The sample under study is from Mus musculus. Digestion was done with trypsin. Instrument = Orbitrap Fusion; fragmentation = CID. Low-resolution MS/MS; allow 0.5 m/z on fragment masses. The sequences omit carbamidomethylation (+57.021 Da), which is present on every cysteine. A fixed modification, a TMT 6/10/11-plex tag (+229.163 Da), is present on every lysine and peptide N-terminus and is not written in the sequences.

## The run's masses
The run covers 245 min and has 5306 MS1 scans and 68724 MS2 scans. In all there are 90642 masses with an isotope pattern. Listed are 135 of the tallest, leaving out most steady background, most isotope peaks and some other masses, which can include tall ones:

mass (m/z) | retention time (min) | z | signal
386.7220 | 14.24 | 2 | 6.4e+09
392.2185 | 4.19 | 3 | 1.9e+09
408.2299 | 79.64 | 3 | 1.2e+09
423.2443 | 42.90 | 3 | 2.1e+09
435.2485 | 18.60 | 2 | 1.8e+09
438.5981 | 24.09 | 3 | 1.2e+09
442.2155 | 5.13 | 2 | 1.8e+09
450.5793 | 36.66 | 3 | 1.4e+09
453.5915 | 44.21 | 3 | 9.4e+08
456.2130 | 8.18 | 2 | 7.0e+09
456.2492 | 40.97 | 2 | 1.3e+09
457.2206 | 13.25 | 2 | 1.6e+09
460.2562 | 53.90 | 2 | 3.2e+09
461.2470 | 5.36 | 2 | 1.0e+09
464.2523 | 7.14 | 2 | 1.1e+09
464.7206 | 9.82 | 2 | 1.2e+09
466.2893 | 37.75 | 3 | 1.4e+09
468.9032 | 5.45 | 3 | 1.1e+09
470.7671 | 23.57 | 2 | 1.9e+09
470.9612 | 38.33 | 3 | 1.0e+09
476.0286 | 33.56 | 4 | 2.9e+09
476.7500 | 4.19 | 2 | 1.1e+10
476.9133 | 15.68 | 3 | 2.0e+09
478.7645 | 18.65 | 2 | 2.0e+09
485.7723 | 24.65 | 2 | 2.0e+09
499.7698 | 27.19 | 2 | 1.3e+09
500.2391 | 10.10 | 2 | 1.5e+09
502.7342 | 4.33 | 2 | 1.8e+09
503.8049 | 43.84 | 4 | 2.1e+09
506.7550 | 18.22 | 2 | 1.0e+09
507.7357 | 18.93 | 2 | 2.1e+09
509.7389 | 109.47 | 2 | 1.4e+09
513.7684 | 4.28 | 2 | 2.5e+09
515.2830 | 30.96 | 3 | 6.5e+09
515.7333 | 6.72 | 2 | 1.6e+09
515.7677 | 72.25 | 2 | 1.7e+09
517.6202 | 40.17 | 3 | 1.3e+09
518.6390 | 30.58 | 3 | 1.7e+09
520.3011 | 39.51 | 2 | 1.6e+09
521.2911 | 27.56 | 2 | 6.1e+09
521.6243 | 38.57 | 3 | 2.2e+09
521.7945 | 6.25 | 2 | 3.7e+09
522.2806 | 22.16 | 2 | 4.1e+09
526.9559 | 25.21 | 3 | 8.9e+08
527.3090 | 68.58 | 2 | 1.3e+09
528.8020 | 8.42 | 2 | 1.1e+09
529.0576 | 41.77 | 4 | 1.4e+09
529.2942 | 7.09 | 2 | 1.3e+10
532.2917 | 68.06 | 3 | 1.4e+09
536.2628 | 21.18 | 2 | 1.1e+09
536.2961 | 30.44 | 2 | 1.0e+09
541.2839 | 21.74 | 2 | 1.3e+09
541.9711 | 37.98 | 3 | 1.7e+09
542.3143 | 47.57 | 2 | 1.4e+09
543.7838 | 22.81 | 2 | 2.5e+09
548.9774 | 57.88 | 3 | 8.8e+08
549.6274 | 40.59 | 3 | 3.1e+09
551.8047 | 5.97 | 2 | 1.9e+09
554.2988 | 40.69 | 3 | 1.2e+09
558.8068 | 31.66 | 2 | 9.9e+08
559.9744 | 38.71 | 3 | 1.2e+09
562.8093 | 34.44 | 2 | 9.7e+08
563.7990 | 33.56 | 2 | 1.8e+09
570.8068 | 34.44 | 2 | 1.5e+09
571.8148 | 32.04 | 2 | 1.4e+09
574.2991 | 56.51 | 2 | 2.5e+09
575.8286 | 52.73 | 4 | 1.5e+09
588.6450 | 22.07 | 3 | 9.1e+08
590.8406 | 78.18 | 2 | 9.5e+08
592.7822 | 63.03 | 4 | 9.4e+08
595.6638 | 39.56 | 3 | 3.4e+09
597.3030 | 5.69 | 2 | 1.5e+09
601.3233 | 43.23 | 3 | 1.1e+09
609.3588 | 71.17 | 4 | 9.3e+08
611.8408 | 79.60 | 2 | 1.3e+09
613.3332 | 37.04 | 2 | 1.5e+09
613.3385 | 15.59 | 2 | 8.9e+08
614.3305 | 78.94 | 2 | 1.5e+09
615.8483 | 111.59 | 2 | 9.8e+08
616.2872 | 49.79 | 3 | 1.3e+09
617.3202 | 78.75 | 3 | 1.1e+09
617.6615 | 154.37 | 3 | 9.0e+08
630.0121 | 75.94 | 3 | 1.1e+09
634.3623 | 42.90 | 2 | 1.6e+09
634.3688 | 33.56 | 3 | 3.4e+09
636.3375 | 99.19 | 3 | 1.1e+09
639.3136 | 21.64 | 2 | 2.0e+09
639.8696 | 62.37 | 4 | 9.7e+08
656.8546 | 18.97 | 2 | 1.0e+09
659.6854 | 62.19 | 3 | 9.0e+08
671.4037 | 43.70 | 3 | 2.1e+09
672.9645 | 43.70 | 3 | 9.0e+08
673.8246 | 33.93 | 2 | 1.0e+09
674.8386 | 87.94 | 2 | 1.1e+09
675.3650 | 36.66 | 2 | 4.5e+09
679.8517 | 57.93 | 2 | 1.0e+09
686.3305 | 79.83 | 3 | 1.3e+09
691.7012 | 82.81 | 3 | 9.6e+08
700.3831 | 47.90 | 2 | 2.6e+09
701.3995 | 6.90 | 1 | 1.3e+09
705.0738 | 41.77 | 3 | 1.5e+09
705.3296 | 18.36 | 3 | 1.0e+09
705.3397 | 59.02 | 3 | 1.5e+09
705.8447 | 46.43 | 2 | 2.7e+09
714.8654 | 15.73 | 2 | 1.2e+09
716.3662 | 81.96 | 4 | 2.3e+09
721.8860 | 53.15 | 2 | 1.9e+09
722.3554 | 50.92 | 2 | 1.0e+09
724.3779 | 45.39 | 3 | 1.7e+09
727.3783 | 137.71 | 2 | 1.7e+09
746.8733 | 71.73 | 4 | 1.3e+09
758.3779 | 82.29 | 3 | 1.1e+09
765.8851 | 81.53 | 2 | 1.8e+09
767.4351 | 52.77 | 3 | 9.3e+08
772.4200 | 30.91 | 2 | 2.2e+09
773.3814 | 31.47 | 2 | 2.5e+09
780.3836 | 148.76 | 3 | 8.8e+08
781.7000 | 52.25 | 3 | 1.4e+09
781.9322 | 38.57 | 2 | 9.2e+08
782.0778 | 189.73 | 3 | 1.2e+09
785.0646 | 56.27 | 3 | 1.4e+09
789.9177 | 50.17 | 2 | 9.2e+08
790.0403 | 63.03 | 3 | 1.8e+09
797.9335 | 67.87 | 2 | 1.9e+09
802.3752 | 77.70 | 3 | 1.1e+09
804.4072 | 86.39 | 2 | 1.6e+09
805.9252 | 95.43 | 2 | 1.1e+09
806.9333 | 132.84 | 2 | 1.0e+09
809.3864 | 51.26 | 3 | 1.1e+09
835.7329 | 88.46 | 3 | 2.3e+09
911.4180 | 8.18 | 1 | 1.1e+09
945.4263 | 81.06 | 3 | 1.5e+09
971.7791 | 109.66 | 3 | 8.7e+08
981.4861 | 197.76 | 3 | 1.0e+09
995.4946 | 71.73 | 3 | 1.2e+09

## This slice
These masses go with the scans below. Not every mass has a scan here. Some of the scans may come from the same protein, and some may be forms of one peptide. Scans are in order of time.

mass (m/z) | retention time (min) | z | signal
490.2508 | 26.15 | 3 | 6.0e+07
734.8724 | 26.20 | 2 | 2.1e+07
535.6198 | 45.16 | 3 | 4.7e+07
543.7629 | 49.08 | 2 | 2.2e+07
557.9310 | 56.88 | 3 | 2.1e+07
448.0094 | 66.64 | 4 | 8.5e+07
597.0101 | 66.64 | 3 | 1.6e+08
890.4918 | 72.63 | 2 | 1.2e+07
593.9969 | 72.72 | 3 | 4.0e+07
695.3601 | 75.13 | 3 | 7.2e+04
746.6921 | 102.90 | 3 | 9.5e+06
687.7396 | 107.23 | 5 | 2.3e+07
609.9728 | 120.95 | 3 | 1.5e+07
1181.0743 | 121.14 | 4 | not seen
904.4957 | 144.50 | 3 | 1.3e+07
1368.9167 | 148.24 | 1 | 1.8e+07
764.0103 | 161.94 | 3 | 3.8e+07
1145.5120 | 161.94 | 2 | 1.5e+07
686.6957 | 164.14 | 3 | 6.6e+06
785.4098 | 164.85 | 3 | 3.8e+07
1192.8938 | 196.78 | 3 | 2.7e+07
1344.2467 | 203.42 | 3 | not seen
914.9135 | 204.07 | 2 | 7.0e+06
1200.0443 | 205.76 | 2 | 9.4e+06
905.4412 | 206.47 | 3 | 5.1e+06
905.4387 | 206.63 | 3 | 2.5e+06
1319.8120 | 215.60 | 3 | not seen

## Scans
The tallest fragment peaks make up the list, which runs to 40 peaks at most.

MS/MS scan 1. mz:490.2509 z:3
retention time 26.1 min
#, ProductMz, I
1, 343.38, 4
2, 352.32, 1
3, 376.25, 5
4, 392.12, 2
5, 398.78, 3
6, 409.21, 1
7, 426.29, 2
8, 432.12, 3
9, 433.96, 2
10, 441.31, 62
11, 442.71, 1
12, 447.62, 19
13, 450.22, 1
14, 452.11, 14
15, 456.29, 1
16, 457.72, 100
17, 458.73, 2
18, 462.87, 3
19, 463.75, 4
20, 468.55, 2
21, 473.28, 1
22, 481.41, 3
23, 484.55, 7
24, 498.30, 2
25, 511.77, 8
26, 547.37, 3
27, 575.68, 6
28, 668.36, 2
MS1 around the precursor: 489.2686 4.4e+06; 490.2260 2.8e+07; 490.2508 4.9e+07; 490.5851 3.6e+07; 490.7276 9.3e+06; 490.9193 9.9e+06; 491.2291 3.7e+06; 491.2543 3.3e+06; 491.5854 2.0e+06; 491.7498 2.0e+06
Fragment ions:
| m/z | ion |
|---|---|
| 447.62 | y2 |
| 575.68 | y3 |
| 511.77 | b6^2+ |
| 547.37 | b7^2+ |
| 462.87 | b6-H3PO4^2+ |
| 457.72 | parent-H3PO4^3+ |
Peptide call: THS(ph)MQQAK
How sure: medium, 80%
Lower-ranked matches: T(ph)HSMQQAK, very low, 20%
From: Oxidation resistance protein 1 (Oxr1, Q4KMM3)

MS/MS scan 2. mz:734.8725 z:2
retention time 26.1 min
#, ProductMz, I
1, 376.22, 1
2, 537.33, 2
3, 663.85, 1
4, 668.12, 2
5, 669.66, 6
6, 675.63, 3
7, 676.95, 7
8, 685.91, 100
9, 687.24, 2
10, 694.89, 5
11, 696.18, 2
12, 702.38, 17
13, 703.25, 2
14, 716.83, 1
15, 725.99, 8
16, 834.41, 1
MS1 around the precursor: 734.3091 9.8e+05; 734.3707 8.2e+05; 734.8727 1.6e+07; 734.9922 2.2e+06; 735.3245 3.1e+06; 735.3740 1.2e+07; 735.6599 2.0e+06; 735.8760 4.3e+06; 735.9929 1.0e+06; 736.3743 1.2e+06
Fragment ions:
| m/z | ion |
|---|---|
| 376.22 | y1 |
| 537.33 | b3-H3PO4 |
| 685.91 | parent-H3PO4^2+ |
| 725.99 | parent-H2O^2+ |
Peptide call: THS(ph)MQQAK
How sure: low, 55%
Lower-ranked matches: T(ph)HSMQQAK, very low, 35%
From: Oxidation resistance protein 1 (Oxr1, Q4KMM3)

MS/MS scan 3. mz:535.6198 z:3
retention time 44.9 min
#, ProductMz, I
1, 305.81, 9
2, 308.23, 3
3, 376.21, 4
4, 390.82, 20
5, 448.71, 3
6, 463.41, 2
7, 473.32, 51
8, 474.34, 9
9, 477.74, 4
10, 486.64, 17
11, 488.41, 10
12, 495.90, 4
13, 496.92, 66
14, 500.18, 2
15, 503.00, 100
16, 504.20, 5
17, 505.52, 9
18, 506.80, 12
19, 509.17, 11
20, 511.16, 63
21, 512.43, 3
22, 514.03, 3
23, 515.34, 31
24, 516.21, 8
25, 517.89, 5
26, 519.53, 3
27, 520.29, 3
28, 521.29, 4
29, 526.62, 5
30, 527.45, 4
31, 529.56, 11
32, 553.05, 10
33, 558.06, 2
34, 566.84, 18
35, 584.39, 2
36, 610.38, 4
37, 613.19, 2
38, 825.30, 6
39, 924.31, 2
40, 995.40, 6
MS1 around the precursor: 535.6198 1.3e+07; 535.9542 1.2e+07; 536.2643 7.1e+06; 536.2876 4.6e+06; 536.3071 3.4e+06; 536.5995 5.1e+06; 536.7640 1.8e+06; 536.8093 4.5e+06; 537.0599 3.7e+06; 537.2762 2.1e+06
Fragment ions:
| m/z | ion |
|---|---|
| 376.21 | y1 |
| 473.32 | y2 |
| 610.38 | y3 |
| 305.81 | y3^2+ |
| 390.82 | y5^2+ |
| 496.92 | y7^2+ |
| 613.19 | b3 |
| 825.30 | b5 |
| 924.31 | b6 |
| 995.40 | b7 |
| 566.84 | b8^2+ |
| 515.34 | b3-H3PO4 |
| 517.89 | b8-H3PO4^2+ |
| 503.00 | parent-H3PO4^3+ |
| 529.56 | parent-H2O^3+ |
| 474.34 | y2 isotope |
| 516.21 | b3-H3PO4 isotope |
Peptide call: TTT(ph)PDVAHPK
How sure: low, 45%
Lower-ranked matches: T(ph)TTPDVAHPK, very low, 25%; TT(ph)TPDVAHPK, very low, 25%
From: Oxidation resistance protein 1 (Oxr1, Q4KMM3)

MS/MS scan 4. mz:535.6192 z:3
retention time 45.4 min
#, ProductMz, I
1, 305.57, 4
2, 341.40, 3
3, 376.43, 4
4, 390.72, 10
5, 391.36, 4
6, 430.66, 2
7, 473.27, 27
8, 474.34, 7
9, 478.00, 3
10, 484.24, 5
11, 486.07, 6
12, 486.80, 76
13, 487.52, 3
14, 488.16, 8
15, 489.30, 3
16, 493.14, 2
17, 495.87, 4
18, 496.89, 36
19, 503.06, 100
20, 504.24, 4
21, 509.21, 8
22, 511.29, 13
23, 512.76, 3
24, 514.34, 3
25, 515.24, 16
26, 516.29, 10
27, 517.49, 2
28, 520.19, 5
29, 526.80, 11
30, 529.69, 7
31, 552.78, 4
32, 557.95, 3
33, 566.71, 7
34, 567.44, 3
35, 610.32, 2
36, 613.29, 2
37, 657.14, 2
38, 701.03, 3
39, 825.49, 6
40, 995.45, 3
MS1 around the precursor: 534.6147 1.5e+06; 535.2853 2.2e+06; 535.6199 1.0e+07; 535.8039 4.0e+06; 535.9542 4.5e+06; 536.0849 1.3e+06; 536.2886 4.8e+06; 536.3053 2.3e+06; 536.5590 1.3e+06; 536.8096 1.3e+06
Fragment ions:
| m/z | ion |
|---|---|
| 376.43 | y1 |
| 473.27 | y2 |
| 341.40 | y4^2+ |
| 390.72 | y5^2+ |
| 496.89 | y7^2+ |
| 613.29 | b3 |
| 825.49 | b5 |
| 995.45 | b7 |
| 515.24 | b3-H3PO4 |
| 503.06 | parent-H3PO4^3+ |
| 474.34 | y2 isotope |
Peptide call: TTT(ph)PDVAHPK
How sure: low, 60%
Lower-ranked matches: T(ph)TTPDVAHPK, very low, 20%; TT(ph)TPDVAHPK, very low, 15%
From: Oxidation resistance protein 1 (Oxr1, Q4KMM3)

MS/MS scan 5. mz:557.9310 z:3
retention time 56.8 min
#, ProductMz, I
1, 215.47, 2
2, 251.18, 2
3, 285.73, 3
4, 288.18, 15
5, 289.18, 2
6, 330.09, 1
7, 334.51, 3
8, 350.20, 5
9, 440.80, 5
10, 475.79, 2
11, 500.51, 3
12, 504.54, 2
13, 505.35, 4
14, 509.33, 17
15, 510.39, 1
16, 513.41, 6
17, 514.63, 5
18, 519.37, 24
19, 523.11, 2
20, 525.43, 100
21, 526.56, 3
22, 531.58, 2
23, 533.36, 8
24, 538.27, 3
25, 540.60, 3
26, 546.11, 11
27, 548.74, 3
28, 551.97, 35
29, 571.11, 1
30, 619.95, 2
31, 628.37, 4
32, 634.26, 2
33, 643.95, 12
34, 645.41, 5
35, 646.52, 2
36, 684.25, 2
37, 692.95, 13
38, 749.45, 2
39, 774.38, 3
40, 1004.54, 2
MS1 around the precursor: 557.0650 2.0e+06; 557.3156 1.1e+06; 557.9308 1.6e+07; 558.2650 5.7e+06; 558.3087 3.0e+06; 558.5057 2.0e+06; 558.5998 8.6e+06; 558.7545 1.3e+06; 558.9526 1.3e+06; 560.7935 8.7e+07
Fragment ions:
| m/z | ion |
|---|---|
| 288.18 | y2 |
| 546.11 | y4 |
| 645.41 | y5 |
| 774.38 | y6 |
| 1004.54 | y8 |
| 692.95 | b9^2+ |
| 285.73 | b3-H3PO4^2+ |
| 350.20 | b4-H3PO4^2+ |
| 440.80 | b5-H2O^2+ |
| 505.35 | b6-H2O^2+ |
| 643.95 | y10^2+ or b9-H3PO4^2+ |
| 525.43 | parent-H3PO4^3+ |
| 551.97 | parent-H2O^3+ |
| 646.52 | y5 isotope |
Peptide call: RDS(ph)ETEVEELR
How sure: high, 99%
Lower-ranked matches: -
From: Oxidation resistance protein 1 (Oxr1, Q4KMM3)

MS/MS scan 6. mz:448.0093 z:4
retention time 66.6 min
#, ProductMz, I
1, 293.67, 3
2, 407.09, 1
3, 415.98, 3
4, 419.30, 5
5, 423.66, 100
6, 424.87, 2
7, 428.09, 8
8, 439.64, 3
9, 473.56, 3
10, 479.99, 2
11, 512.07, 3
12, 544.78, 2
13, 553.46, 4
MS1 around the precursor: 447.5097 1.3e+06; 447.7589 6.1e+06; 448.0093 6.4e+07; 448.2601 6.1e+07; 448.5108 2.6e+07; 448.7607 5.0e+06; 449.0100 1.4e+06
Fragment ions:
| m/z | ion |
|---|---|
| 553.46 | y5^2+ |
| 293.67 | b3-H3PO4^2+ |
| 423.66 | parent-H3PO4^4+ |
Peptide call: RMS(ph)FQKPK
How sure: high, 99%
Lower-ranked matches: -
From: Oxidation resistance protein 1 (Oxr1, Q4KMM3)

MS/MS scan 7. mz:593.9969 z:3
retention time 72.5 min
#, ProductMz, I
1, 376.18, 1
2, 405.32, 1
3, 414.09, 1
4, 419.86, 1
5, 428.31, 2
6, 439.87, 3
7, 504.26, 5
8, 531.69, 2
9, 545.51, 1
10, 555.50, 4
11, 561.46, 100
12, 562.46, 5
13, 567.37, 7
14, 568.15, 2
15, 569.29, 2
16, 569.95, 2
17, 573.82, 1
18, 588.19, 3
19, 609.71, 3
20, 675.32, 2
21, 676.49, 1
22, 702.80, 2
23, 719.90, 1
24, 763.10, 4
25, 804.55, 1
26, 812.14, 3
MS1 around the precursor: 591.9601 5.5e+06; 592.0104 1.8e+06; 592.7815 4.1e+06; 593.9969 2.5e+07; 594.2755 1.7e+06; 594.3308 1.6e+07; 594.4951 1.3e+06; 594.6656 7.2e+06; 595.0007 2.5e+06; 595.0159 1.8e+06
Fragment ions:
| m/z | ion |
|---|---|
| 609.71 | b8^2+ |
| 439.87 | b6-H3PO4^2+ |
| 504.26 | b7-H3PO4^2+ |
| 561.46 | parent-H3PO4^3+ |
| 588.19 | parent-H2O^3+ |
Peptide call: VVPQRS(ph)EIGEK
How sure: high, 99%
Lower-ranked matches: -
From: Centrosomal protein of 170 kDa (Cep170, Q6A065)

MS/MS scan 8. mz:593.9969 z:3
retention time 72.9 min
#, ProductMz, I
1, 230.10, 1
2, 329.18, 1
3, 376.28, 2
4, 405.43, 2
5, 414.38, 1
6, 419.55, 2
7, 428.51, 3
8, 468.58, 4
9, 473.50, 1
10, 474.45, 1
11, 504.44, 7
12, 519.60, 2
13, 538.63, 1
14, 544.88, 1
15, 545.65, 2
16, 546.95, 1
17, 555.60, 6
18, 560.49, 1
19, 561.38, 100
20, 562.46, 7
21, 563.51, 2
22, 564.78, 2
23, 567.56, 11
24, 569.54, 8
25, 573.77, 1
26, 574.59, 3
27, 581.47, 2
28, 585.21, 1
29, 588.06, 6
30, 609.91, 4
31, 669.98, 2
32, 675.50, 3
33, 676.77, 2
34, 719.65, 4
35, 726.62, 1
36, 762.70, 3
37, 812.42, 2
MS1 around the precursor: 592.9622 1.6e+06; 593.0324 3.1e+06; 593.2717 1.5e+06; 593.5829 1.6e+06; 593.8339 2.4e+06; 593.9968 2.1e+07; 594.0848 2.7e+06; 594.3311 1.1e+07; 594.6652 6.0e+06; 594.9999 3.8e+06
Fragment ions:
| m/z | ion |
|---|---|
| 675.50 | y4 |
| 428.51 | b2 |
| 609.91 | b8^2+ |
| 555.60 | y7-H2O^2+ |
| 504.44 | b7-H3PO4^2+ |
| 561.38 | parent-H3PO4^3+ |
Peptide call: VVPQRS(ph)EIGEK
How sure: high, 99%
Lower-ranked matches: -
From: Centrosomal protein of 170 kDa (Cep170, Q6A065)

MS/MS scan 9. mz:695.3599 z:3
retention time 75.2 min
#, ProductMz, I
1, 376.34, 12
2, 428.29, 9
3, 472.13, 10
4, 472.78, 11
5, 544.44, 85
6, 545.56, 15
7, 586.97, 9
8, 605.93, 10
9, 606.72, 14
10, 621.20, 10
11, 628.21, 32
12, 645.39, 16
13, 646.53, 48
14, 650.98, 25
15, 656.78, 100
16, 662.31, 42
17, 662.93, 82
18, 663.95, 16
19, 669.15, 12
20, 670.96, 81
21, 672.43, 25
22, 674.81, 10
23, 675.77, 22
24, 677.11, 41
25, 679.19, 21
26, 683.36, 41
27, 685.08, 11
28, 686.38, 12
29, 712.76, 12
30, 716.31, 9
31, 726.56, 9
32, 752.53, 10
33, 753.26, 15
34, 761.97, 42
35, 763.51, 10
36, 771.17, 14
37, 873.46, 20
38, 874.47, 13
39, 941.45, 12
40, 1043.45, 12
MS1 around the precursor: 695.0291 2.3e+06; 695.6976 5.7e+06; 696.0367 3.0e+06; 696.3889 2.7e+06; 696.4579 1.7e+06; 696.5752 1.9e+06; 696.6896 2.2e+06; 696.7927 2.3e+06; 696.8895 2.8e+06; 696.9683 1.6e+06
Fragment ions:
| m/z | ion |
|---|---|
| 376.34 | y1 |
| 677.11 | b9^2+ |
| 656.78 | y11-H3PO4^2+ |
| 941.45 | b5-H3PO4 |
| 628.21 | b9-H3PO4^2+ |
| 646.53 | a2 |
| 662.93 | parent-H3PO4^3+ |
Peptide call: SKTS(ph)PVASGSTS(ph)K
How sure: very low, 25%
Lower-ranked matches: SKTSPVAS(ph)GSTS(ph)K, very low, 10%; SKTS(ph)PVASGST(ph)SK, very low, 5%
From: Centrosomal protein of 170 kDa (Cep170, Q6A065), if the peptide is right

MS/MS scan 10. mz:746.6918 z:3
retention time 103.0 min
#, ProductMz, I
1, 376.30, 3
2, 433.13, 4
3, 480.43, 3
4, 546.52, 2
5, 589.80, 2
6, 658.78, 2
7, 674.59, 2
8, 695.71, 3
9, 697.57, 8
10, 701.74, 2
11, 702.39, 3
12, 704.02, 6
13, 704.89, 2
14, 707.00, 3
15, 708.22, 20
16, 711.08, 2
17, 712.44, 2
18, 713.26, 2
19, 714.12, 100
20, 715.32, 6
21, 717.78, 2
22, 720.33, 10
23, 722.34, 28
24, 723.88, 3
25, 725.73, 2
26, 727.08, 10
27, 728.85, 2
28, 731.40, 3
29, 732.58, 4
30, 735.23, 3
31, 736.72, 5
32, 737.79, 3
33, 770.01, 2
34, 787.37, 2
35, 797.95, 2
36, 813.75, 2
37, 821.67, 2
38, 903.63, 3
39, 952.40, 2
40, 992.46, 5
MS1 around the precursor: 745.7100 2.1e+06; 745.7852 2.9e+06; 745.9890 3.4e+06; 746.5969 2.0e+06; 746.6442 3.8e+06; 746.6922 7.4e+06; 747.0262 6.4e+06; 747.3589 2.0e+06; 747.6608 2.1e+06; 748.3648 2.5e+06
Fragment ions:
| m/z | ion |
|---|---|
| 376.30 | y1 |
| 546.52 | y3 |
| 821.67 | y5 |
| 727.08 | y10^2+ |
| 903.63 | b13^2+ |
| 480.43 | b7-H3PO4^2+ |
| 714.12 | parent-H3PO4^3+ |
Peptide call: QS(ph)SSSRDDNMFQIGK
How sure: very low, 35%
Lower-ranked matches: QSS(ph)SSRDDNMFQIGK, very low, 35%; QSSSS(ph)RDDNMFQIGK, very low, 15%; QSSS(ph)SRDDNMFQIGK, very low, 10%
From: Activated RNA polymerase II transcriptional coactivator p15 (Sub1, P11031)

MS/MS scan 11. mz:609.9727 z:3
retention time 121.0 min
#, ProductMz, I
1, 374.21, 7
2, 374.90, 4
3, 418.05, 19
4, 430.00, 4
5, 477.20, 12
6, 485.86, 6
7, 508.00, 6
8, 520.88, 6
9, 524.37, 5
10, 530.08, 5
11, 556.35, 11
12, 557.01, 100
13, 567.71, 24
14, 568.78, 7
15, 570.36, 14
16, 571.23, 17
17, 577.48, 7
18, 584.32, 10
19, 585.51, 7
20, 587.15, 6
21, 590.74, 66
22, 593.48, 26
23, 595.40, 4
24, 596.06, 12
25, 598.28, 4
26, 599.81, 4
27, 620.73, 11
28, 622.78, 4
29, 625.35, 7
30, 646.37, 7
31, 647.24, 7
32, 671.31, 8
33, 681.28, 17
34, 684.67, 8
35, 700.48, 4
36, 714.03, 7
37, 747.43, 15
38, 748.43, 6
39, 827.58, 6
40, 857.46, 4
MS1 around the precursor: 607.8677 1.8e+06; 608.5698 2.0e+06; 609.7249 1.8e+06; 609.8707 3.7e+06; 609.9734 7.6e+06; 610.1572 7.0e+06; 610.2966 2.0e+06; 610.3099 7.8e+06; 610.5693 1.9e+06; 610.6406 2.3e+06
Fragment ions:
| m/z | ion |
|---|---|
| 584.32 | y4 |
| 671.31 | y5 |
| 857.46 | y7 |
| 485.86 | y8^2+ |
| 587.15 | b3 |
| 714.03 | b12-H3PO4^2+ |
| 570.36 | b3-NH3 or b9-H2O^2+ |
Peptide call: NENVATLSVSS(ph)LER
How sure: medium, 65%
Lower-ranked matches: NENVATLSVS(ph)SLER, very low, 15%; NENVATLS(ph)VSSLER, very low, 10%
From: Adhesion G protein-coupled receptor B1 (Adgrb1, Q3UHD1)

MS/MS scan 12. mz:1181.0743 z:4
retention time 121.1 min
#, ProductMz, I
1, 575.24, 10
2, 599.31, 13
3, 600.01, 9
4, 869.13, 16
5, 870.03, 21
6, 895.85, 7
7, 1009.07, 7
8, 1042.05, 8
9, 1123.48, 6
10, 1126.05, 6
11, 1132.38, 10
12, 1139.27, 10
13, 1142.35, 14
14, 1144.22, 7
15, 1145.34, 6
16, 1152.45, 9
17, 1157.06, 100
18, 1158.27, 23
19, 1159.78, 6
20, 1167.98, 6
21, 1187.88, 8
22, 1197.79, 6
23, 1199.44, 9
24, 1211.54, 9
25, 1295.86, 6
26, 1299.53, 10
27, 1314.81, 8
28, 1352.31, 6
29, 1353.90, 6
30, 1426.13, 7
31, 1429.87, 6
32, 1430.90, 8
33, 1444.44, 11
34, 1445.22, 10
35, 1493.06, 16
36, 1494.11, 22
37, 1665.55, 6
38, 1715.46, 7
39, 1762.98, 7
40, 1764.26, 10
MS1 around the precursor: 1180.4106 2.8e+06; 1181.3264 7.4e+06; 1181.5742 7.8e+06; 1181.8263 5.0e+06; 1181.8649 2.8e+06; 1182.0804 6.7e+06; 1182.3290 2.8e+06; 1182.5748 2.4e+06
Fragment ions:
| m/z | ion |
|---|---|
| 575.24 | y3 |
| 1197.79 | y8 |
| 599.31 | y8^2+ |
| 869.13 | y13^2+ |
| 1142.35 | b10 |
| 1132.38 | y27-H2O^3+ |
| 1211.54 | b11-H3PO4 |
| 895.85 | b16-H3PO4^2+ |
| 1123.48 | b20-H3PO4^2+ |
| 1444.44 | b25-H3PO4^2+ |
| 1493.06 | b26-H3PO4^2+ or b25^2+ |
| 1157.06 | parent-H3PO4^4+ |
Peptide call: LSAGAAPSEES(ph)PERPVEPTEEQQQQPPTEDPQFLHQAK
How sure: medium, 75%
Lower-ranked matches: LSAGAAPS(ph)EESPERPVEPTEEQQQQPPTEDPQFLHQAK, very low, 5%
From: Synapse-associated protein 1 (Syap1, Q9D5V6)

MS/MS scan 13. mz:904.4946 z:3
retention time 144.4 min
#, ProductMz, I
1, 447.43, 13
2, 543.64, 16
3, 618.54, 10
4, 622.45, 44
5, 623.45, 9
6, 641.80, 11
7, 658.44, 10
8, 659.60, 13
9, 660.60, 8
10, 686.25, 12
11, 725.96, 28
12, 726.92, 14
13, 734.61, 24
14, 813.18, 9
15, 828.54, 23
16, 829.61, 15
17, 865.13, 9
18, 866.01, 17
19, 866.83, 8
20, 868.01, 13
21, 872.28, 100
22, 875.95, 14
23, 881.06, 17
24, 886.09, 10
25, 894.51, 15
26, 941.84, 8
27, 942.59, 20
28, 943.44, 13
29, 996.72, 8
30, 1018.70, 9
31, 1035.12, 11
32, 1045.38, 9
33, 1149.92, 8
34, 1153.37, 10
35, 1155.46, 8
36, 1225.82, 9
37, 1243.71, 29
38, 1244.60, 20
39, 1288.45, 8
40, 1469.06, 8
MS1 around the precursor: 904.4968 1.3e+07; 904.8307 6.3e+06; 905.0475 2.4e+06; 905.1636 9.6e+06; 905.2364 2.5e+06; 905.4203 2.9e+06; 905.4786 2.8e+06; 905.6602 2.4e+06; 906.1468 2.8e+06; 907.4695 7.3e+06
Fragment ions:
| m/z | ion |
|---|---|
| 618.54 | y5 |
| 828.54 | y7 |
| 1243.71 | y11 |
| 622.45 | y11^2+ |
| 1469.06 | b9 |
| 543.64 | b6-H3PO4^2+ |
| 686.25 | b9-H3PO4^2+ |
| 734.61 | b10-H3PO4^2+ |
| 942.59 | y8 or b13^2+ |
| 829.61 | y7 isotope |
| 1244.60 | y11 isotope |
Peptide call: KSQS(ph)VDITAPGFNPLGGAGK
How sure: low, 40%
Lower-ranked matches: KS(ph)QSVDITAPGFNPLGGAGK, very low, 30%; KSQSVDIT(ph)APGFNPLGGAGK, very low, 15%
From: Oxidation resistance protein 1 (Oxr1, Q4KMM3)

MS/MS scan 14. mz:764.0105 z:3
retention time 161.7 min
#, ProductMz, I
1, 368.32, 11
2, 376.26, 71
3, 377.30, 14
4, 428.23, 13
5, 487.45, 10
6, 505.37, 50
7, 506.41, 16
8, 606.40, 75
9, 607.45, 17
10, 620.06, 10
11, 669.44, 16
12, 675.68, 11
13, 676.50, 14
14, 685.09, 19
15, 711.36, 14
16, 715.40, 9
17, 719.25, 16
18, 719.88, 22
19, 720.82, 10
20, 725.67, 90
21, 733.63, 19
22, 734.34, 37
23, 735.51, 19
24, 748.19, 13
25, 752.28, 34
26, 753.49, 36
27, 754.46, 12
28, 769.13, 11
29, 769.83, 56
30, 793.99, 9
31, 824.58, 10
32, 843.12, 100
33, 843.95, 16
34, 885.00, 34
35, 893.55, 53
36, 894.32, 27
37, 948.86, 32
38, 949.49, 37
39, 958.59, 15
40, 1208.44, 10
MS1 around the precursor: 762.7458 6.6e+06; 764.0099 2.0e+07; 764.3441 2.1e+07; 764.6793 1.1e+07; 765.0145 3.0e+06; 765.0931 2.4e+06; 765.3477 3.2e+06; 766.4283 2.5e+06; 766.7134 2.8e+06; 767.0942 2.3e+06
Fragment ions:
| m/z | ion |
|---|---|
| 376.26 | y1 |
| 505.37 | y2 |
| 606.40 | y3 |
| 753.49 | y4 |
| 824.58 | y5 |
| 428.23 | b2 |
| 1208.44 | b8 |
| 669.44 | b9^2+ |
| 733.63 | b10^2+ |
| 843.12 | b12^2+ |
| 893.55 | b13^2+ |
| 685.09 | b10-H3PO4^2+ |
| 793.99 | b12-H3PO4^2+ |
| 948.86 | b14-H2O^2+ |
| 487.45 | a3 or y2-H2O |
| 377.30 | y1 isotope |
| 506.41 | y2 isotope |
| 607.45 | y3 isotope |
Peptide call: VVSS(ph)TS(ph)EEEEAFTEK
How sure: very low, 20%
Lower-ranked matches: VVS(ph)STS(ph)EEEEAFTEK, very low, 20%; VVS(ph)S(ph)TSEEEEAFTEK, very low, 20%; VVSS(ph)T(ph)SEEEEAFTEK, very low, 15%
From: Oxidation resistance protein 1 (Oxr1, Q4KMM3), if the peptide is right

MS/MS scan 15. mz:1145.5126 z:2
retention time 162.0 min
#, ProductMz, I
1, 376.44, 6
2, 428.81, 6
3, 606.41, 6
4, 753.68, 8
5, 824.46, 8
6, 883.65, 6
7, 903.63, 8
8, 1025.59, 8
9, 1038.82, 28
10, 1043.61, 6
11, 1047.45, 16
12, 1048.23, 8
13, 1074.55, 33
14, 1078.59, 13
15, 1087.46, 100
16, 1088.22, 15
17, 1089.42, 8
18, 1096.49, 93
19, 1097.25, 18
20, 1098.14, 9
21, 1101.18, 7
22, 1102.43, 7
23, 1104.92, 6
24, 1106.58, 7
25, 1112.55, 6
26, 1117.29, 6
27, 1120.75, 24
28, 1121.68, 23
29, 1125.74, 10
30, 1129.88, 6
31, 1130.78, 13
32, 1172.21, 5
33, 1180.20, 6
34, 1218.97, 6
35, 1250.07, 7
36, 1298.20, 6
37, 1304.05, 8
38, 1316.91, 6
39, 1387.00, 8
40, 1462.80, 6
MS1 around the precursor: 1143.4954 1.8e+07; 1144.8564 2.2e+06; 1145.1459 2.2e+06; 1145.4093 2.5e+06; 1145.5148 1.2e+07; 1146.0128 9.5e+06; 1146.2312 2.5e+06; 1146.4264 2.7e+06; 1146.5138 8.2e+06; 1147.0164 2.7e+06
Fragment ions:
| m/z | ion |
|---|---|
| 376.44 | y1 |
| 606.41 | y3 |
| 753.68 | y4 |
| 824.46 | y5 |
| 1096.49 | parent-H3PO4^2+ |
Peptide call: VVS(ph)STS(ph)EEEEAFTEK
How sure: very low, 20%
Lower-ranked matches: VVSS(ph)TS(ph)EEEEAFTEK, very low, 20%; VVS(ph)S(ph)TSEEEEAFTEK, very low, 15%; VVSS(ph)T(ph)SEEEEAFTEK, very low, 10%
From: Oxidation resistance protein 1 (Oxr1, Q4KMM3), if the peptide is right

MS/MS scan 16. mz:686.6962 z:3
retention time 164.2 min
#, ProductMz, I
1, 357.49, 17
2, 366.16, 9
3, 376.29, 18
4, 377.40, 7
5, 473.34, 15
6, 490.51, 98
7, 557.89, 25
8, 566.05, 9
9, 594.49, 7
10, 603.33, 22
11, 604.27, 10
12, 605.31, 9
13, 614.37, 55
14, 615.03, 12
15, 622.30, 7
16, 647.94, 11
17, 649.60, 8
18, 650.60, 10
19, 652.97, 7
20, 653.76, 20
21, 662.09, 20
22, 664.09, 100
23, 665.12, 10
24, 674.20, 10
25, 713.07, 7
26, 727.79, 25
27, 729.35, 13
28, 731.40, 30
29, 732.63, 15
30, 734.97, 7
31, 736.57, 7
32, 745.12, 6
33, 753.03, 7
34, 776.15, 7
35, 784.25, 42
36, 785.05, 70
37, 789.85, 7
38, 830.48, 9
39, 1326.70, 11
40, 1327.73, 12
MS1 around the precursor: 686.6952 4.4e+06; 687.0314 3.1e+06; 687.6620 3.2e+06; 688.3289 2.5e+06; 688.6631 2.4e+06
Fragment ions:
| m/z | ion |
|---|---|
| 376.29 | y1 |
| 490.51 | y2 |
| 603.33 | y3 |
| 731.40 | y4 |
| 366.16 | y4^2+ |
| 830.48 | y5 |
| 557.89 | b7^2+ |
| 614.37 | b8^2+ |
| 1326.70 | b9 |
| 664.09 | b9^2+ |
| 727.79 | b10^2+ |
| 784.25 | b11^2+ |
| 473.34 | y2-NH3 |
| 615.03 | b9-H3PO4^2+ |
| 653.76 | parent-H3PO4^3+ |
| 604.27 | y3 isotope |
Peptide call: FDTT(ph)PNELVQLNK as its M+1 isotope
How sure: medium, 80%
Lower-ranked matches: FDT(ph)TPNELVQLNK as its M+1 isotope, very low, 20%
From: Oxidation resistance protein 1 (Oxr1, Q4KMM3)

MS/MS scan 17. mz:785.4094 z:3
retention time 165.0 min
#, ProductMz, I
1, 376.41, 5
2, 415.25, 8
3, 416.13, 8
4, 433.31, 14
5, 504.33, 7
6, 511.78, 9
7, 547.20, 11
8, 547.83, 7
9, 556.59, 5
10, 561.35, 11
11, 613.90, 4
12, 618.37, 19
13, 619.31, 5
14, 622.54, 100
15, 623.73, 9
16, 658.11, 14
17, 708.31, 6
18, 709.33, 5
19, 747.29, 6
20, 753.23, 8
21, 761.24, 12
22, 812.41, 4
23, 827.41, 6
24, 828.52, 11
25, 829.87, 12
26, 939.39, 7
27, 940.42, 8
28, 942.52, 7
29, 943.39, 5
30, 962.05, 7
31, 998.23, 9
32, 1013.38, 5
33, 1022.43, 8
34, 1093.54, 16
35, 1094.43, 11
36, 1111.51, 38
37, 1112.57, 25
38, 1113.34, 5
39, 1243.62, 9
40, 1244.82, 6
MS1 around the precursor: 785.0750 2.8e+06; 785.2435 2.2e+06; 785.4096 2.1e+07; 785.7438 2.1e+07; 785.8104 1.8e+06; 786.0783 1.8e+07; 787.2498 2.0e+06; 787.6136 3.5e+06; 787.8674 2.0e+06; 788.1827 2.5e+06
Fragment ions:
| m/z | ion |
|---|---|
| 376.41 | y1 |
| 433.31 | y2 |
| 504.33 | y3 |
| 561.35 | y4 |
| 618.37 | y5 |
| 828.52 | y7 |
| 1243.62 | y11 |
| 622.54 | y11^2+ |
| 708.31 | y13^2+ |
| 939.39 | b6 |
| 1111.51 | b8 |
| 812.41 | b13^2+ |
| 1022.43 | b7-H2O |
| 1093.54 | b8-H2O |
| 658.11 | y12^2+ or b11-H3PO4^2+ |
| 619.31 | y5 isotope |
| 1094.43 | b8-H2O isotope |
| 1112.57 | b8 isotope |
| 1244.82 | y11 isotope |
Peptide call: SQS(ph)VDITAPGFNPLGGAGK
How sure: medium, 75%
Lower-ranked matches: S(ph)QSVDITAPGFNPLGGAGK, very low, 25%
From: Oxidation resistance protein 1 (Oxr1, Q4KMM3)

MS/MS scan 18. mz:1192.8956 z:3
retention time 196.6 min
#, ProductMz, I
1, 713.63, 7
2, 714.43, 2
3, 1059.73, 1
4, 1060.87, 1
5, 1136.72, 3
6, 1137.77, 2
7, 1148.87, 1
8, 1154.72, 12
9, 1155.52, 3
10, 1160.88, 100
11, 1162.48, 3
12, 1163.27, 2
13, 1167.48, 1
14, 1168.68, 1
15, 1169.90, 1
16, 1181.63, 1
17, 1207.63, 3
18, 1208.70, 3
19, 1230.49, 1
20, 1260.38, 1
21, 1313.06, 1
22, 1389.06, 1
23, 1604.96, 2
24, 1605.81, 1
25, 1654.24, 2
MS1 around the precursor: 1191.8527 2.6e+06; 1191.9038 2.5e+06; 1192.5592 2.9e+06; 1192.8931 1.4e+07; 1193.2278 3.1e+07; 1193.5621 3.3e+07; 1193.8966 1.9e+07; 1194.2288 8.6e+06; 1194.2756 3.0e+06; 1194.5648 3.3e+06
Fragment ions:
| m/z | ion |
|---|---|
| 1207.63 | b9 |
| 1136.72 | y20-H3PO4^2+ |
Peptide call: STEESLSEDAFTESELS(ph)PIREELLSSEPR
How sure: very low, 35%
Lower-ranked matches: STEESLSEDAFTES(ph)ELSPIREELLSSEPR, very low, 10%; STEESLSEDAFT(ph)ESELSPIREELLSSEPR, very low, 5%
From: Oxidation resistance protein 1 (Oxr1, Q4KMM3), if the peptide is right

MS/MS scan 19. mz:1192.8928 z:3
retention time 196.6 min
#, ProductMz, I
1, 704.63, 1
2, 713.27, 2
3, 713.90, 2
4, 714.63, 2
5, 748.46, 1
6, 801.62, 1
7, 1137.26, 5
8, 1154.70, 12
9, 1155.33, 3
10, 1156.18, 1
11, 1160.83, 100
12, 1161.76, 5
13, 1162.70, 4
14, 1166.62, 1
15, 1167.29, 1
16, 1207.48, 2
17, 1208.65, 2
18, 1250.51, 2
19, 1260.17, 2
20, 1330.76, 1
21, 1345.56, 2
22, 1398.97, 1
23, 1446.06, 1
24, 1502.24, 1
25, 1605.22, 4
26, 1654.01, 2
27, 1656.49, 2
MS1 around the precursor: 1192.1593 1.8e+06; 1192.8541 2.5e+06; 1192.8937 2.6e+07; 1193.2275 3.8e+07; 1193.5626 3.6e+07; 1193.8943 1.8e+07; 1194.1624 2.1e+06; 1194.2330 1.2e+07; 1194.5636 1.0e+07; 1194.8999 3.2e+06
Fragment ions:
| m/z | ion |
|---|---|
| 1207.48 | b9 |
Peptide call: STEESLSEDAFTESELS(ph)PIREELLSSEPR
How sure: very low, 30%
Lower-ranked matches: STEESLSEDAFTES(ph)ELSPIREELLSSEPR, very low, 10%; STEESLSEDAFT(ph)ESELSPIREELLSSEPR, very low, 5%
From: Oxidation resistance protein 1 (Oxr1, Q4KMM3), if the peptide is right

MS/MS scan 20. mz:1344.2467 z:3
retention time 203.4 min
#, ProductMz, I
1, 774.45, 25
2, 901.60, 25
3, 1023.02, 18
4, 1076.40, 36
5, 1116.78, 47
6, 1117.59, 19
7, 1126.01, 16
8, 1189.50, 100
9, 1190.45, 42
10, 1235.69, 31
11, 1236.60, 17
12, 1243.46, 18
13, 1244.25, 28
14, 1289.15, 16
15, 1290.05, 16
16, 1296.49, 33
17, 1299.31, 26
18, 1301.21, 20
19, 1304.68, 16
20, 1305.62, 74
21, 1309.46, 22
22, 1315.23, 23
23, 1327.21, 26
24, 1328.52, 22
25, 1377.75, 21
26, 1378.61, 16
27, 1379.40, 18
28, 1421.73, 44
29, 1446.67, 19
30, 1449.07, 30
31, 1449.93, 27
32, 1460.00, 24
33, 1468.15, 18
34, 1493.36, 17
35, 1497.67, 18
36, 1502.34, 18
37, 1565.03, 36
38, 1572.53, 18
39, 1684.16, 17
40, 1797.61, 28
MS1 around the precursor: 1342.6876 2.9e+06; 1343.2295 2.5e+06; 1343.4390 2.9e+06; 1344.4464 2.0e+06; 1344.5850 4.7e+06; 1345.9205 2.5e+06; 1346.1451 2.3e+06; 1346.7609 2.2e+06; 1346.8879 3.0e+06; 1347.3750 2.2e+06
Fragment ions:
| m/z | ion |
|---|---|
| 774.45 | y6 |
| 1235.69 | y10 |
| 1497.67 | y12 |
| 1116.78 | y19^2+ |
| 1243.46 | y22^2+ |
| 1327.21 | y23^2+ |
| 1076.40 | b7 |
| 1189.50 | b8 |
| 1797.61 | b14 |
| 1449.07 | b24^2+ |
| 1572.53 | b26^2+ |
| 1328.52 | y24-H3PO4^2+ |
| 1493.36 | y27-H3PO4^2+ |
| 1446.67 | b11-H3PO4 |
| 1377.75 | y24^2+ or b10 |
| 1190.45 | b8 isotope |
| 1236.60 | y10 isotope |
Peptide call: SQEDEEEISTS(ph)PGVSEFVSDAFDTCSLNQEDLR as its M+1 isotope
How sure: medium, 65%
Lower-ranked matches: SQEDEEEIST(ph)SPGVSEFVSDAFDTCSLNQEDLR as its M+1 isotope, very low, 5%; SQEDEEEIS(ph)TSPGVSEFVSDAFDTCSLNQEDLR as its M+1 isotope, very low, 5%; SQEDEEEISTSPGVSEFVS(ph)DAFDTCSLNQEDLR as its M+1 isotope, very low, 5%
From: Synapse-associated protein 1 (Syap1, Q9D5V6)

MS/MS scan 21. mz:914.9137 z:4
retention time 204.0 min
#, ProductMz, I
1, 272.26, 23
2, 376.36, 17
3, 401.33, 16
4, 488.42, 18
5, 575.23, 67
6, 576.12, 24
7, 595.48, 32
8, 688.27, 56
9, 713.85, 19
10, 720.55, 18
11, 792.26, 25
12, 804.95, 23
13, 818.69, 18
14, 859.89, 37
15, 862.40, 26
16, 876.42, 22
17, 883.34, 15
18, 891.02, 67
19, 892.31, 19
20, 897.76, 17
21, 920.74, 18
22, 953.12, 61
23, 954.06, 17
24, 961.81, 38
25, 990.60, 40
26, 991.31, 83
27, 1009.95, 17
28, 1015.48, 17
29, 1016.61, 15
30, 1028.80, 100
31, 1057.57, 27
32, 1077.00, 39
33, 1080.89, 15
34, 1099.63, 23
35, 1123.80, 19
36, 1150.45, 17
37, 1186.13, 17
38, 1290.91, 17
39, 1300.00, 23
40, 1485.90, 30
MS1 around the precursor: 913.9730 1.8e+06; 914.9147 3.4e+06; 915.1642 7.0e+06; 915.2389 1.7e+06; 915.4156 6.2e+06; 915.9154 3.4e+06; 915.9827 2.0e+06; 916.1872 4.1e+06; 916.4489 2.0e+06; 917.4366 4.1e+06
Fragment ions:
| m/z | ion |
|---|---|
| 272.26 | y2 |
| 488.42 | y4 |
| 575.23 | y5 |
| 688.27 | y6 |
| 961.81 | y16^2+ |
| 1077.00 | y18^2+ |
| 1150.45 | y19^2+ |
| 876.42 | b6 |
| 1300.00 | b20^2+ |
| 1015.48 | a7 |
| 401.33 | y3 or y7^2+ |
| 1290.91 | b20-H2O^2+ or b20-NH3^2+ |
| 576.12 | y5 isotope |
Peptide call: STEESLS(ph)EDAFTESELS(ph)PIREELLSSEPR
How sure: very low, 35%
Lower-ranked matches: S(ph)TEESLSEDAFTESELS(ph)PIREELLSSEPR, very low, 10%; STEES(ph)LSEDAFTESELS(ph)PIREELLSSEPR, very low, 10%; ST(ph)EESLSEDAFTESELS(ph)PIREELLSSEPR, very low, 10%
From: Oxidation resistance protein 1 (Oxr1, Q4KMM3), if the peptide is right

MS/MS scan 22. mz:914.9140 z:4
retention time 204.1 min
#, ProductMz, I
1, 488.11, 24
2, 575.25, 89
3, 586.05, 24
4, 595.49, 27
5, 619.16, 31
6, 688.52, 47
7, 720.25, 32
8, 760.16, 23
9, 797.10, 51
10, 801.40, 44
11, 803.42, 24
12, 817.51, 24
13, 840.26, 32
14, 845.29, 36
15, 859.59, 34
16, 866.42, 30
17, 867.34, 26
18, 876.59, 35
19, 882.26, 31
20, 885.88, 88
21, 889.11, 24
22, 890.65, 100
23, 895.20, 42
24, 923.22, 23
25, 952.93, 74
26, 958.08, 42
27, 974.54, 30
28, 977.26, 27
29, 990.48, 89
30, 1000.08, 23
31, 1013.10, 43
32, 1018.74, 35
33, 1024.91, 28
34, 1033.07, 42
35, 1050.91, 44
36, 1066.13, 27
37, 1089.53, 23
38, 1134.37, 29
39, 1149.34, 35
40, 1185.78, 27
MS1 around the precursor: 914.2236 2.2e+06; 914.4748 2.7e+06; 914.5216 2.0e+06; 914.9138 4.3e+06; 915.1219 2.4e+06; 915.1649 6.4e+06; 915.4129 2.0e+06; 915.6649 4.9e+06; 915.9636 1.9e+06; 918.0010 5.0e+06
Fragment ions:
| m/z | ion |
|---|---|
| 488.11 | y4 |
| 575.25 | y5 |
| 688.52 | y6 |
| 801.40 | y7 |
| 797.10 | y13^2+ |
| 1066.13 | y17^2+ |
| 817.51 | y20^3+ |
| 876.59 | b6 |
| 1033.07 | b16^2+ |
| 890.65 | parent-H3PO4^4+ |
Peptide call: STEESLSEDAFTES(ph)ELS(ph)PIREELLSSEPR
How sure: very low, 30%
Lower-ranked matches: STEESLS(ph)EDAFTESELS(ph)PIREELLSSEPR, very low, 25%; STEES(ph)LSEDAFTESELS(ph)PIREELLSSEPR, very low, 10%; S(ph)TEESLSEDAFTESELS(ph)PIREELLSSEPR, very low, 10%
From: Oxidation resistance protein 1 (Oxr1, Q4KMM3), if the peptide is right

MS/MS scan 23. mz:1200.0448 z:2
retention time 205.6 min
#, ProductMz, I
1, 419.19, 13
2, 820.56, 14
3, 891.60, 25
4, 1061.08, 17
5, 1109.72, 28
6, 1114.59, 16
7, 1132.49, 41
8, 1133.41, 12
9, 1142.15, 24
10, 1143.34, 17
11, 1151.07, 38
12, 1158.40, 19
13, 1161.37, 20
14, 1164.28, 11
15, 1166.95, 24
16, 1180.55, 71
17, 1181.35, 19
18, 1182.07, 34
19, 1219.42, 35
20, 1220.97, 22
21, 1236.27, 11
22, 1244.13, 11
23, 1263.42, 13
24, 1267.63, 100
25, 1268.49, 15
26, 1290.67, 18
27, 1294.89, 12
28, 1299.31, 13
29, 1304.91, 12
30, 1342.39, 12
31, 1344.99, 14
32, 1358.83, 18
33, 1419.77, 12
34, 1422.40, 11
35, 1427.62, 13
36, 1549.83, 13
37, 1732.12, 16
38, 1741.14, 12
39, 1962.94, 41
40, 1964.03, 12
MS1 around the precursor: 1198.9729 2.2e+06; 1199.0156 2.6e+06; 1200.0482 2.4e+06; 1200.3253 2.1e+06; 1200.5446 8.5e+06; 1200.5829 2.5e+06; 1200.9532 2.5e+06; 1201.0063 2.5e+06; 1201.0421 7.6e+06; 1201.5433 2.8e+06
Fragment ions:
| m/z | ion |
|---|---|
| 1132.49 | y10 |
| 1219.42 | y11 |
| 1290.67 | y12 |
| 820.56 | b6 |
| 891.60 | b7 |
| 1109.72 | b9 |
| 1180.55 | b10 |
| 1267.63 | b11 |
| 1549.83 | b14 |
| 419.19 | y4-H3PO4 |
| 1114.59 | y10-H2O |
| 1151.07 | parent-H3PO4^2+ |
| 1133.41 | y10 isotope |
| 1268.49 | b11 isotope |
Peptide call: LADFGSASMASPANSFVGT(ph)PY
How sure: low, 45%
Lower-ranked matches: LADFGSASMASPANS(ph)FVGTPY, very low, 20%; LADFGSASMASPANSFVGTPY(ph), very low, 20%
From: Serine/threonine-protein kinase TAO1 (Taok1, Q5F2E8) (or a close relative)

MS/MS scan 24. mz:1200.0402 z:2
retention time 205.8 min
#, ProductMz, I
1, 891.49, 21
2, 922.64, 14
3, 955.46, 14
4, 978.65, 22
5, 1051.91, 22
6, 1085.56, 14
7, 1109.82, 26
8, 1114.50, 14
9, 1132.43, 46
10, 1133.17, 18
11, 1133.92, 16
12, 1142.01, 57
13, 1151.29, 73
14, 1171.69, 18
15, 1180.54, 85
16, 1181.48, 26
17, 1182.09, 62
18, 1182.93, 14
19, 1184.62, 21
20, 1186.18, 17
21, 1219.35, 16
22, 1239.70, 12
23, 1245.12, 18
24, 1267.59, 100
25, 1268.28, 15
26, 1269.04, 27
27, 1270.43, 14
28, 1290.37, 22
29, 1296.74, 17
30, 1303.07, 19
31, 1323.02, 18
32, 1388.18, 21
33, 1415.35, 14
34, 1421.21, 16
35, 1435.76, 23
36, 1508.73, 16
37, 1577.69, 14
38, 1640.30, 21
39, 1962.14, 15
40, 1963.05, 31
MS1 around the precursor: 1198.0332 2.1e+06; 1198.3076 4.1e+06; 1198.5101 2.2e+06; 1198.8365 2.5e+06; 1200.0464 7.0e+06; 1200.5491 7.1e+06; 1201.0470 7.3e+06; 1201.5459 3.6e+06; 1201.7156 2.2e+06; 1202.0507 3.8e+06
Fragment ions:
| m/z | ion |
|---|---|
| 1132.43 | y10 |
| 1219.35 | y11 |
| 1290.37 | y12 |
| 1508.73 | y14 |
| 891.49 | b7 |
| 978.65 | b8 |
| 1180.54 | b10 |
| 1267.59 | b11 |
| 1435.76 | b13 |
| 1114.50 | y10-H2O |
| 1181.48 | b10 isotope |
Peptide call: LADFGSASMASPANSFVGTPY(ph)
How sure: low, 50%
Lower-ranked matches: LADFGSASMASPANSFVGT(ph)PY, very low, 20%; LADFGSASMASPANS(ph)FVGTPY, very low, 5%
From: Serine/threonine-protein kinase TAO1 (Taok1, Q5F2E8) (or a close relative), if the peptide is right

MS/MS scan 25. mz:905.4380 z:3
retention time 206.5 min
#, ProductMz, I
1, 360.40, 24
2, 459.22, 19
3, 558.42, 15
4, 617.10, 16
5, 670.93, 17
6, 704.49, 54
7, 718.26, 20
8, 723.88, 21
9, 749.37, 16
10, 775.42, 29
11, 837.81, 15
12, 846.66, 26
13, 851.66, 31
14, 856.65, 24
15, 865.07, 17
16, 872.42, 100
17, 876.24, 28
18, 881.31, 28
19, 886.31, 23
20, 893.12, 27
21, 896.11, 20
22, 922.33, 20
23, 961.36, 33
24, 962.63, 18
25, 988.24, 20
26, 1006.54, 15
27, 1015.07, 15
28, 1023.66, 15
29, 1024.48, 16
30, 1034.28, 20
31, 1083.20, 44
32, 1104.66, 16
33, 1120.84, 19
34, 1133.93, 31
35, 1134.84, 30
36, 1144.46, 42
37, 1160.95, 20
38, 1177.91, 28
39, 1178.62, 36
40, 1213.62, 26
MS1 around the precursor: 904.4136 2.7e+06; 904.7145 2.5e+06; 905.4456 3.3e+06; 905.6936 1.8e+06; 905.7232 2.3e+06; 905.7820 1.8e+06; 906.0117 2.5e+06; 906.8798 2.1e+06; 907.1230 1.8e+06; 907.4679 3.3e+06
Fragment ions:
| m/z | ion |
|---|---|
| 459.22 | y4 |
| 558.42 | y5 |
| 718.26 | y6 |
| 775.42 | y7 |
| 922.33 | y8 |
| 1023.66 | y9 |
| 1104.66 | b10 |
| 617.10 | b12^2+ |
| 846.66 | b16^2+ |
| 1177.91 | b22^2+ |
| 1213.62 | b23^2+ |
| 1006.54 | b10-H3PO4 or y9-NH3 |
| 872.42 | parent-H3PO4^3+ |
Peptide call: GALGS(ph)PVAAAGAAMQETFGCVVANR
How sure: fairly high, 90%
Lower-ranked matches: -
From: Intracellular hyaluronan-binding protein 4 (Habp4, Q9JKS5)

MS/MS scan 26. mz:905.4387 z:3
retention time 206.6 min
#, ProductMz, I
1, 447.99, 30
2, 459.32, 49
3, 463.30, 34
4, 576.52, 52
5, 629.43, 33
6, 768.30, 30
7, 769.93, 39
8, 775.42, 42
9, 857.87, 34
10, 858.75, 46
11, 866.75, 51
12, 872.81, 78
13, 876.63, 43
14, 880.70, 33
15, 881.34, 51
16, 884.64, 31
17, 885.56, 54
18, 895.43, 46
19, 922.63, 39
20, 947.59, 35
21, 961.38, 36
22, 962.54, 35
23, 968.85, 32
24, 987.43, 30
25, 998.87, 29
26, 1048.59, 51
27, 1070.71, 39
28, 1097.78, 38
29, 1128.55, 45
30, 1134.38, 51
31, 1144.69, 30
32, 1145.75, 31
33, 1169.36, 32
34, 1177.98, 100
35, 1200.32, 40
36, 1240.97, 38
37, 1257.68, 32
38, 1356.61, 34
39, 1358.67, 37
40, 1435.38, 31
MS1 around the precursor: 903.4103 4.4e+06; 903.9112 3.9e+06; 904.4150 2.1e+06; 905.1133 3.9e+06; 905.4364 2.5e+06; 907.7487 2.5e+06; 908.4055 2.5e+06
The same precursor as scan 25 and at about the same time. The peaks in common include scan 25's b22^2+, y4, y7 and y8.
Fragment ions:
| m/z | ion |
|---|---|
| 459.32 | y4 |
| 775.42 | y7 |
| 922.63 | y8 |
| 998.87 | b19^2+ |
| 1128.55 | b21^2+ |
| 1177.98 | b22^2+ |
| 1144.69 | b11-NH3 |
| 872.81 | parent-H3PO4^3+ |
Peptide call: GALGS(ph)PVAAAGAAMQETFGCVVANR
How sure: medium, 70%
Lower-ranked matches: GALGSPVAAAGAAMQET(ph)FGCVVANR, very low, 15%
From: Intracellular hyaluronan-binding protein 4 (Habp4, Q9JKS5)

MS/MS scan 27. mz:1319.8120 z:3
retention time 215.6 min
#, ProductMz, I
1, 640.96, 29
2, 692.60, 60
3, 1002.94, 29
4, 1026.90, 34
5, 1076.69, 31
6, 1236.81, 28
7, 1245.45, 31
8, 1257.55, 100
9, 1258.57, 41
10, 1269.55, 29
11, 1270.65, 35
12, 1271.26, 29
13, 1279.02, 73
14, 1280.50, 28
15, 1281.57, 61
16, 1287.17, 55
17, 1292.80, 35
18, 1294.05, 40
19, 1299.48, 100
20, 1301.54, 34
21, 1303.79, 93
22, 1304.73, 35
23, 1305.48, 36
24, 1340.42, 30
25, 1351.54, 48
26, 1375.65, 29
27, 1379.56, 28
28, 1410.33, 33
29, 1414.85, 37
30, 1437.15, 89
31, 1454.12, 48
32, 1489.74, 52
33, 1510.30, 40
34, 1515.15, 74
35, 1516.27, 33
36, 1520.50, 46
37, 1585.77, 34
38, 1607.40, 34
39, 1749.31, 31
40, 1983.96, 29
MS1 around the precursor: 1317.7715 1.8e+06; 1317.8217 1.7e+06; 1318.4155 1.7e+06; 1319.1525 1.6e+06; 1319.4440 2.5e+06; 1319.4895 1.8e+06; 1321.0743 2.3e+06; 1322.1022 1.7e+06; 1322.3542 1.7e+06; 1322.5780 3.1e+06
Fragment ions: -
Peptide call: no reliable match

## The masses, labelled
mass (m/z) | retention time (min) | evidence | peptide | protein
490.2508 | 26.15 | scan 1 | THS(ph)MQQAK (site uncertain) | Oxr1
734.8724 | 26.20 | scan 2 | THS(ph)MQQAK (site uncertain) | Oxr1
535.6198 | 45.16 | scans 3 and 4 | TTT(ph)PDVAHPK (site uncertain) | Oxr1
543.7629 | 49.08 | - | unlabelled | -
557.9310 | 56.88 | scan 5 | RDS(ph)ETEVEELR | Oxr1
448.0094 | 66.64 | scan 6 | RMS(ph)FQKPK | Oxr1
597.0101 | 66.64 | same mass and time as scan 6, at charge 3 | RMS(ph)FQKPK | Oxr1
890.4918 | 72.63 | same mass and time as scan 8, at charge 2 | VVPQRS(ph)EIGEK | Cep170
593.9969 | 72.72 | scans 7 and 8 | VVPQRS(ph)EIGEK | Cep170
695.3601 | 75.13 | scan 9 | SKTS(ph)PVASGSTS(ph)K (only a guess) | Cep170, if the peptide is right
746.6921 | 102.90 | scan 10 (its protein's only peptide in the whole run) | QS(ph)SSSRDDNMFQIGK (site uncertain) | Sub1 (rests on one peptide)
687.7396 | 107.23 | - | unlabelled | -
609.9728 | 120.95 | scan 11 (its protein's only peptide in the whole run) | NENVATLSVSS(ph)LER (site uncertain) | Adgrb1 (rests on one peptide)
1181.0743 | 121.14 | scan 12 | LSAGAAPSEES(ph)PERPVEPTEEQQQQPPTEDPQFLHQAK (site uncertain) | Syap1
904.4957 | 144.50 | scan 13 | KSQS(ph)VDITAPGFNPLGGAGK (site uncertain) | Oxr1
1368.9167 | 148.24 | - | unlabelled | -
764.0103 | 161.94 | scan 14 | VVSS(ph)TS(ph)EEEEAFTEK (only a guess) | Oxr1, if the peptide is right
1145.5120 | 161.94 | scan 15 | VVS(ph)STS(ph)EEEEAFTEK (only a guess) | Oxr1, if the peptide is right
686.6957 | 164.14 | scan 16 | FDTT(ph)PNELVQLNK as its M+1 isotope (site uncertain) | Oxr1
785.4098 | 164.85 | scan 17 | SQS(ph)VDITAPGFNPLGGAGK (site uncertain) | Oxr1
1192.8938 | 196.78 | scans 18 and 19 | STEESLSEDAFTESELS(ph)PIREELLSSEPR (only a guess) | Oxr1, if the peptide is right
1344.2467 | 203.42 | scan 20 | SQEDEEEISTS(ph)PGVSEFVSDAFDTCSLNQEDLR as its M+1 isotope (site uncertain) | Syap1
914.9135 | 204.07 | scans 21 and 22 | STEESLS(ph)EDAFTESELS(ph)PIREELLSSEPR (only a guess) | Oxr1, if the peptide is right
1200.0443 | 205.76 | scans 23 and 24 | LADFGSASMASPANSFVGTPY(ph) (only a guess) | Taok1 (or a close relative), if the peptide is right
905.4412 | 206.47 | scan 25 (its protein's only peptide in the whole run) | GALGS(ph)PVAAAGAAMQETFGCVVANR | Habp4 (rests on one peptide)
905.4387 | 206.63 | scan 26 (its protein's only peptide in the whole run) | GALGS(ph)PVAAAGAAMQETFGCVVANR (site uncertain) | Habp4 (rests on one peptide)
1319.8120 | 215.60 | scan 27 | unlabelled | -

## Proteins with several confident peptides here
- Scans 1, 2, 3, 4, 5, 6, 13, 16 and 17: 7 peptides of Oxidation resistance protein 1 (Oxr1, Q4KMM3). These scans cover residues 12-31, 88-95, 115-127, 174-183, 486-496 and 501-508 of its 866 residues. Scans 14, 15, 18, 19, 21 and 22 may belong here too.
- Scans 12 and 20: 2 peptides of Synapse-associated protein 1 (Syap1, Q9D5V6). These scans cover residues 32-69 and 273-305 of its 365 residues.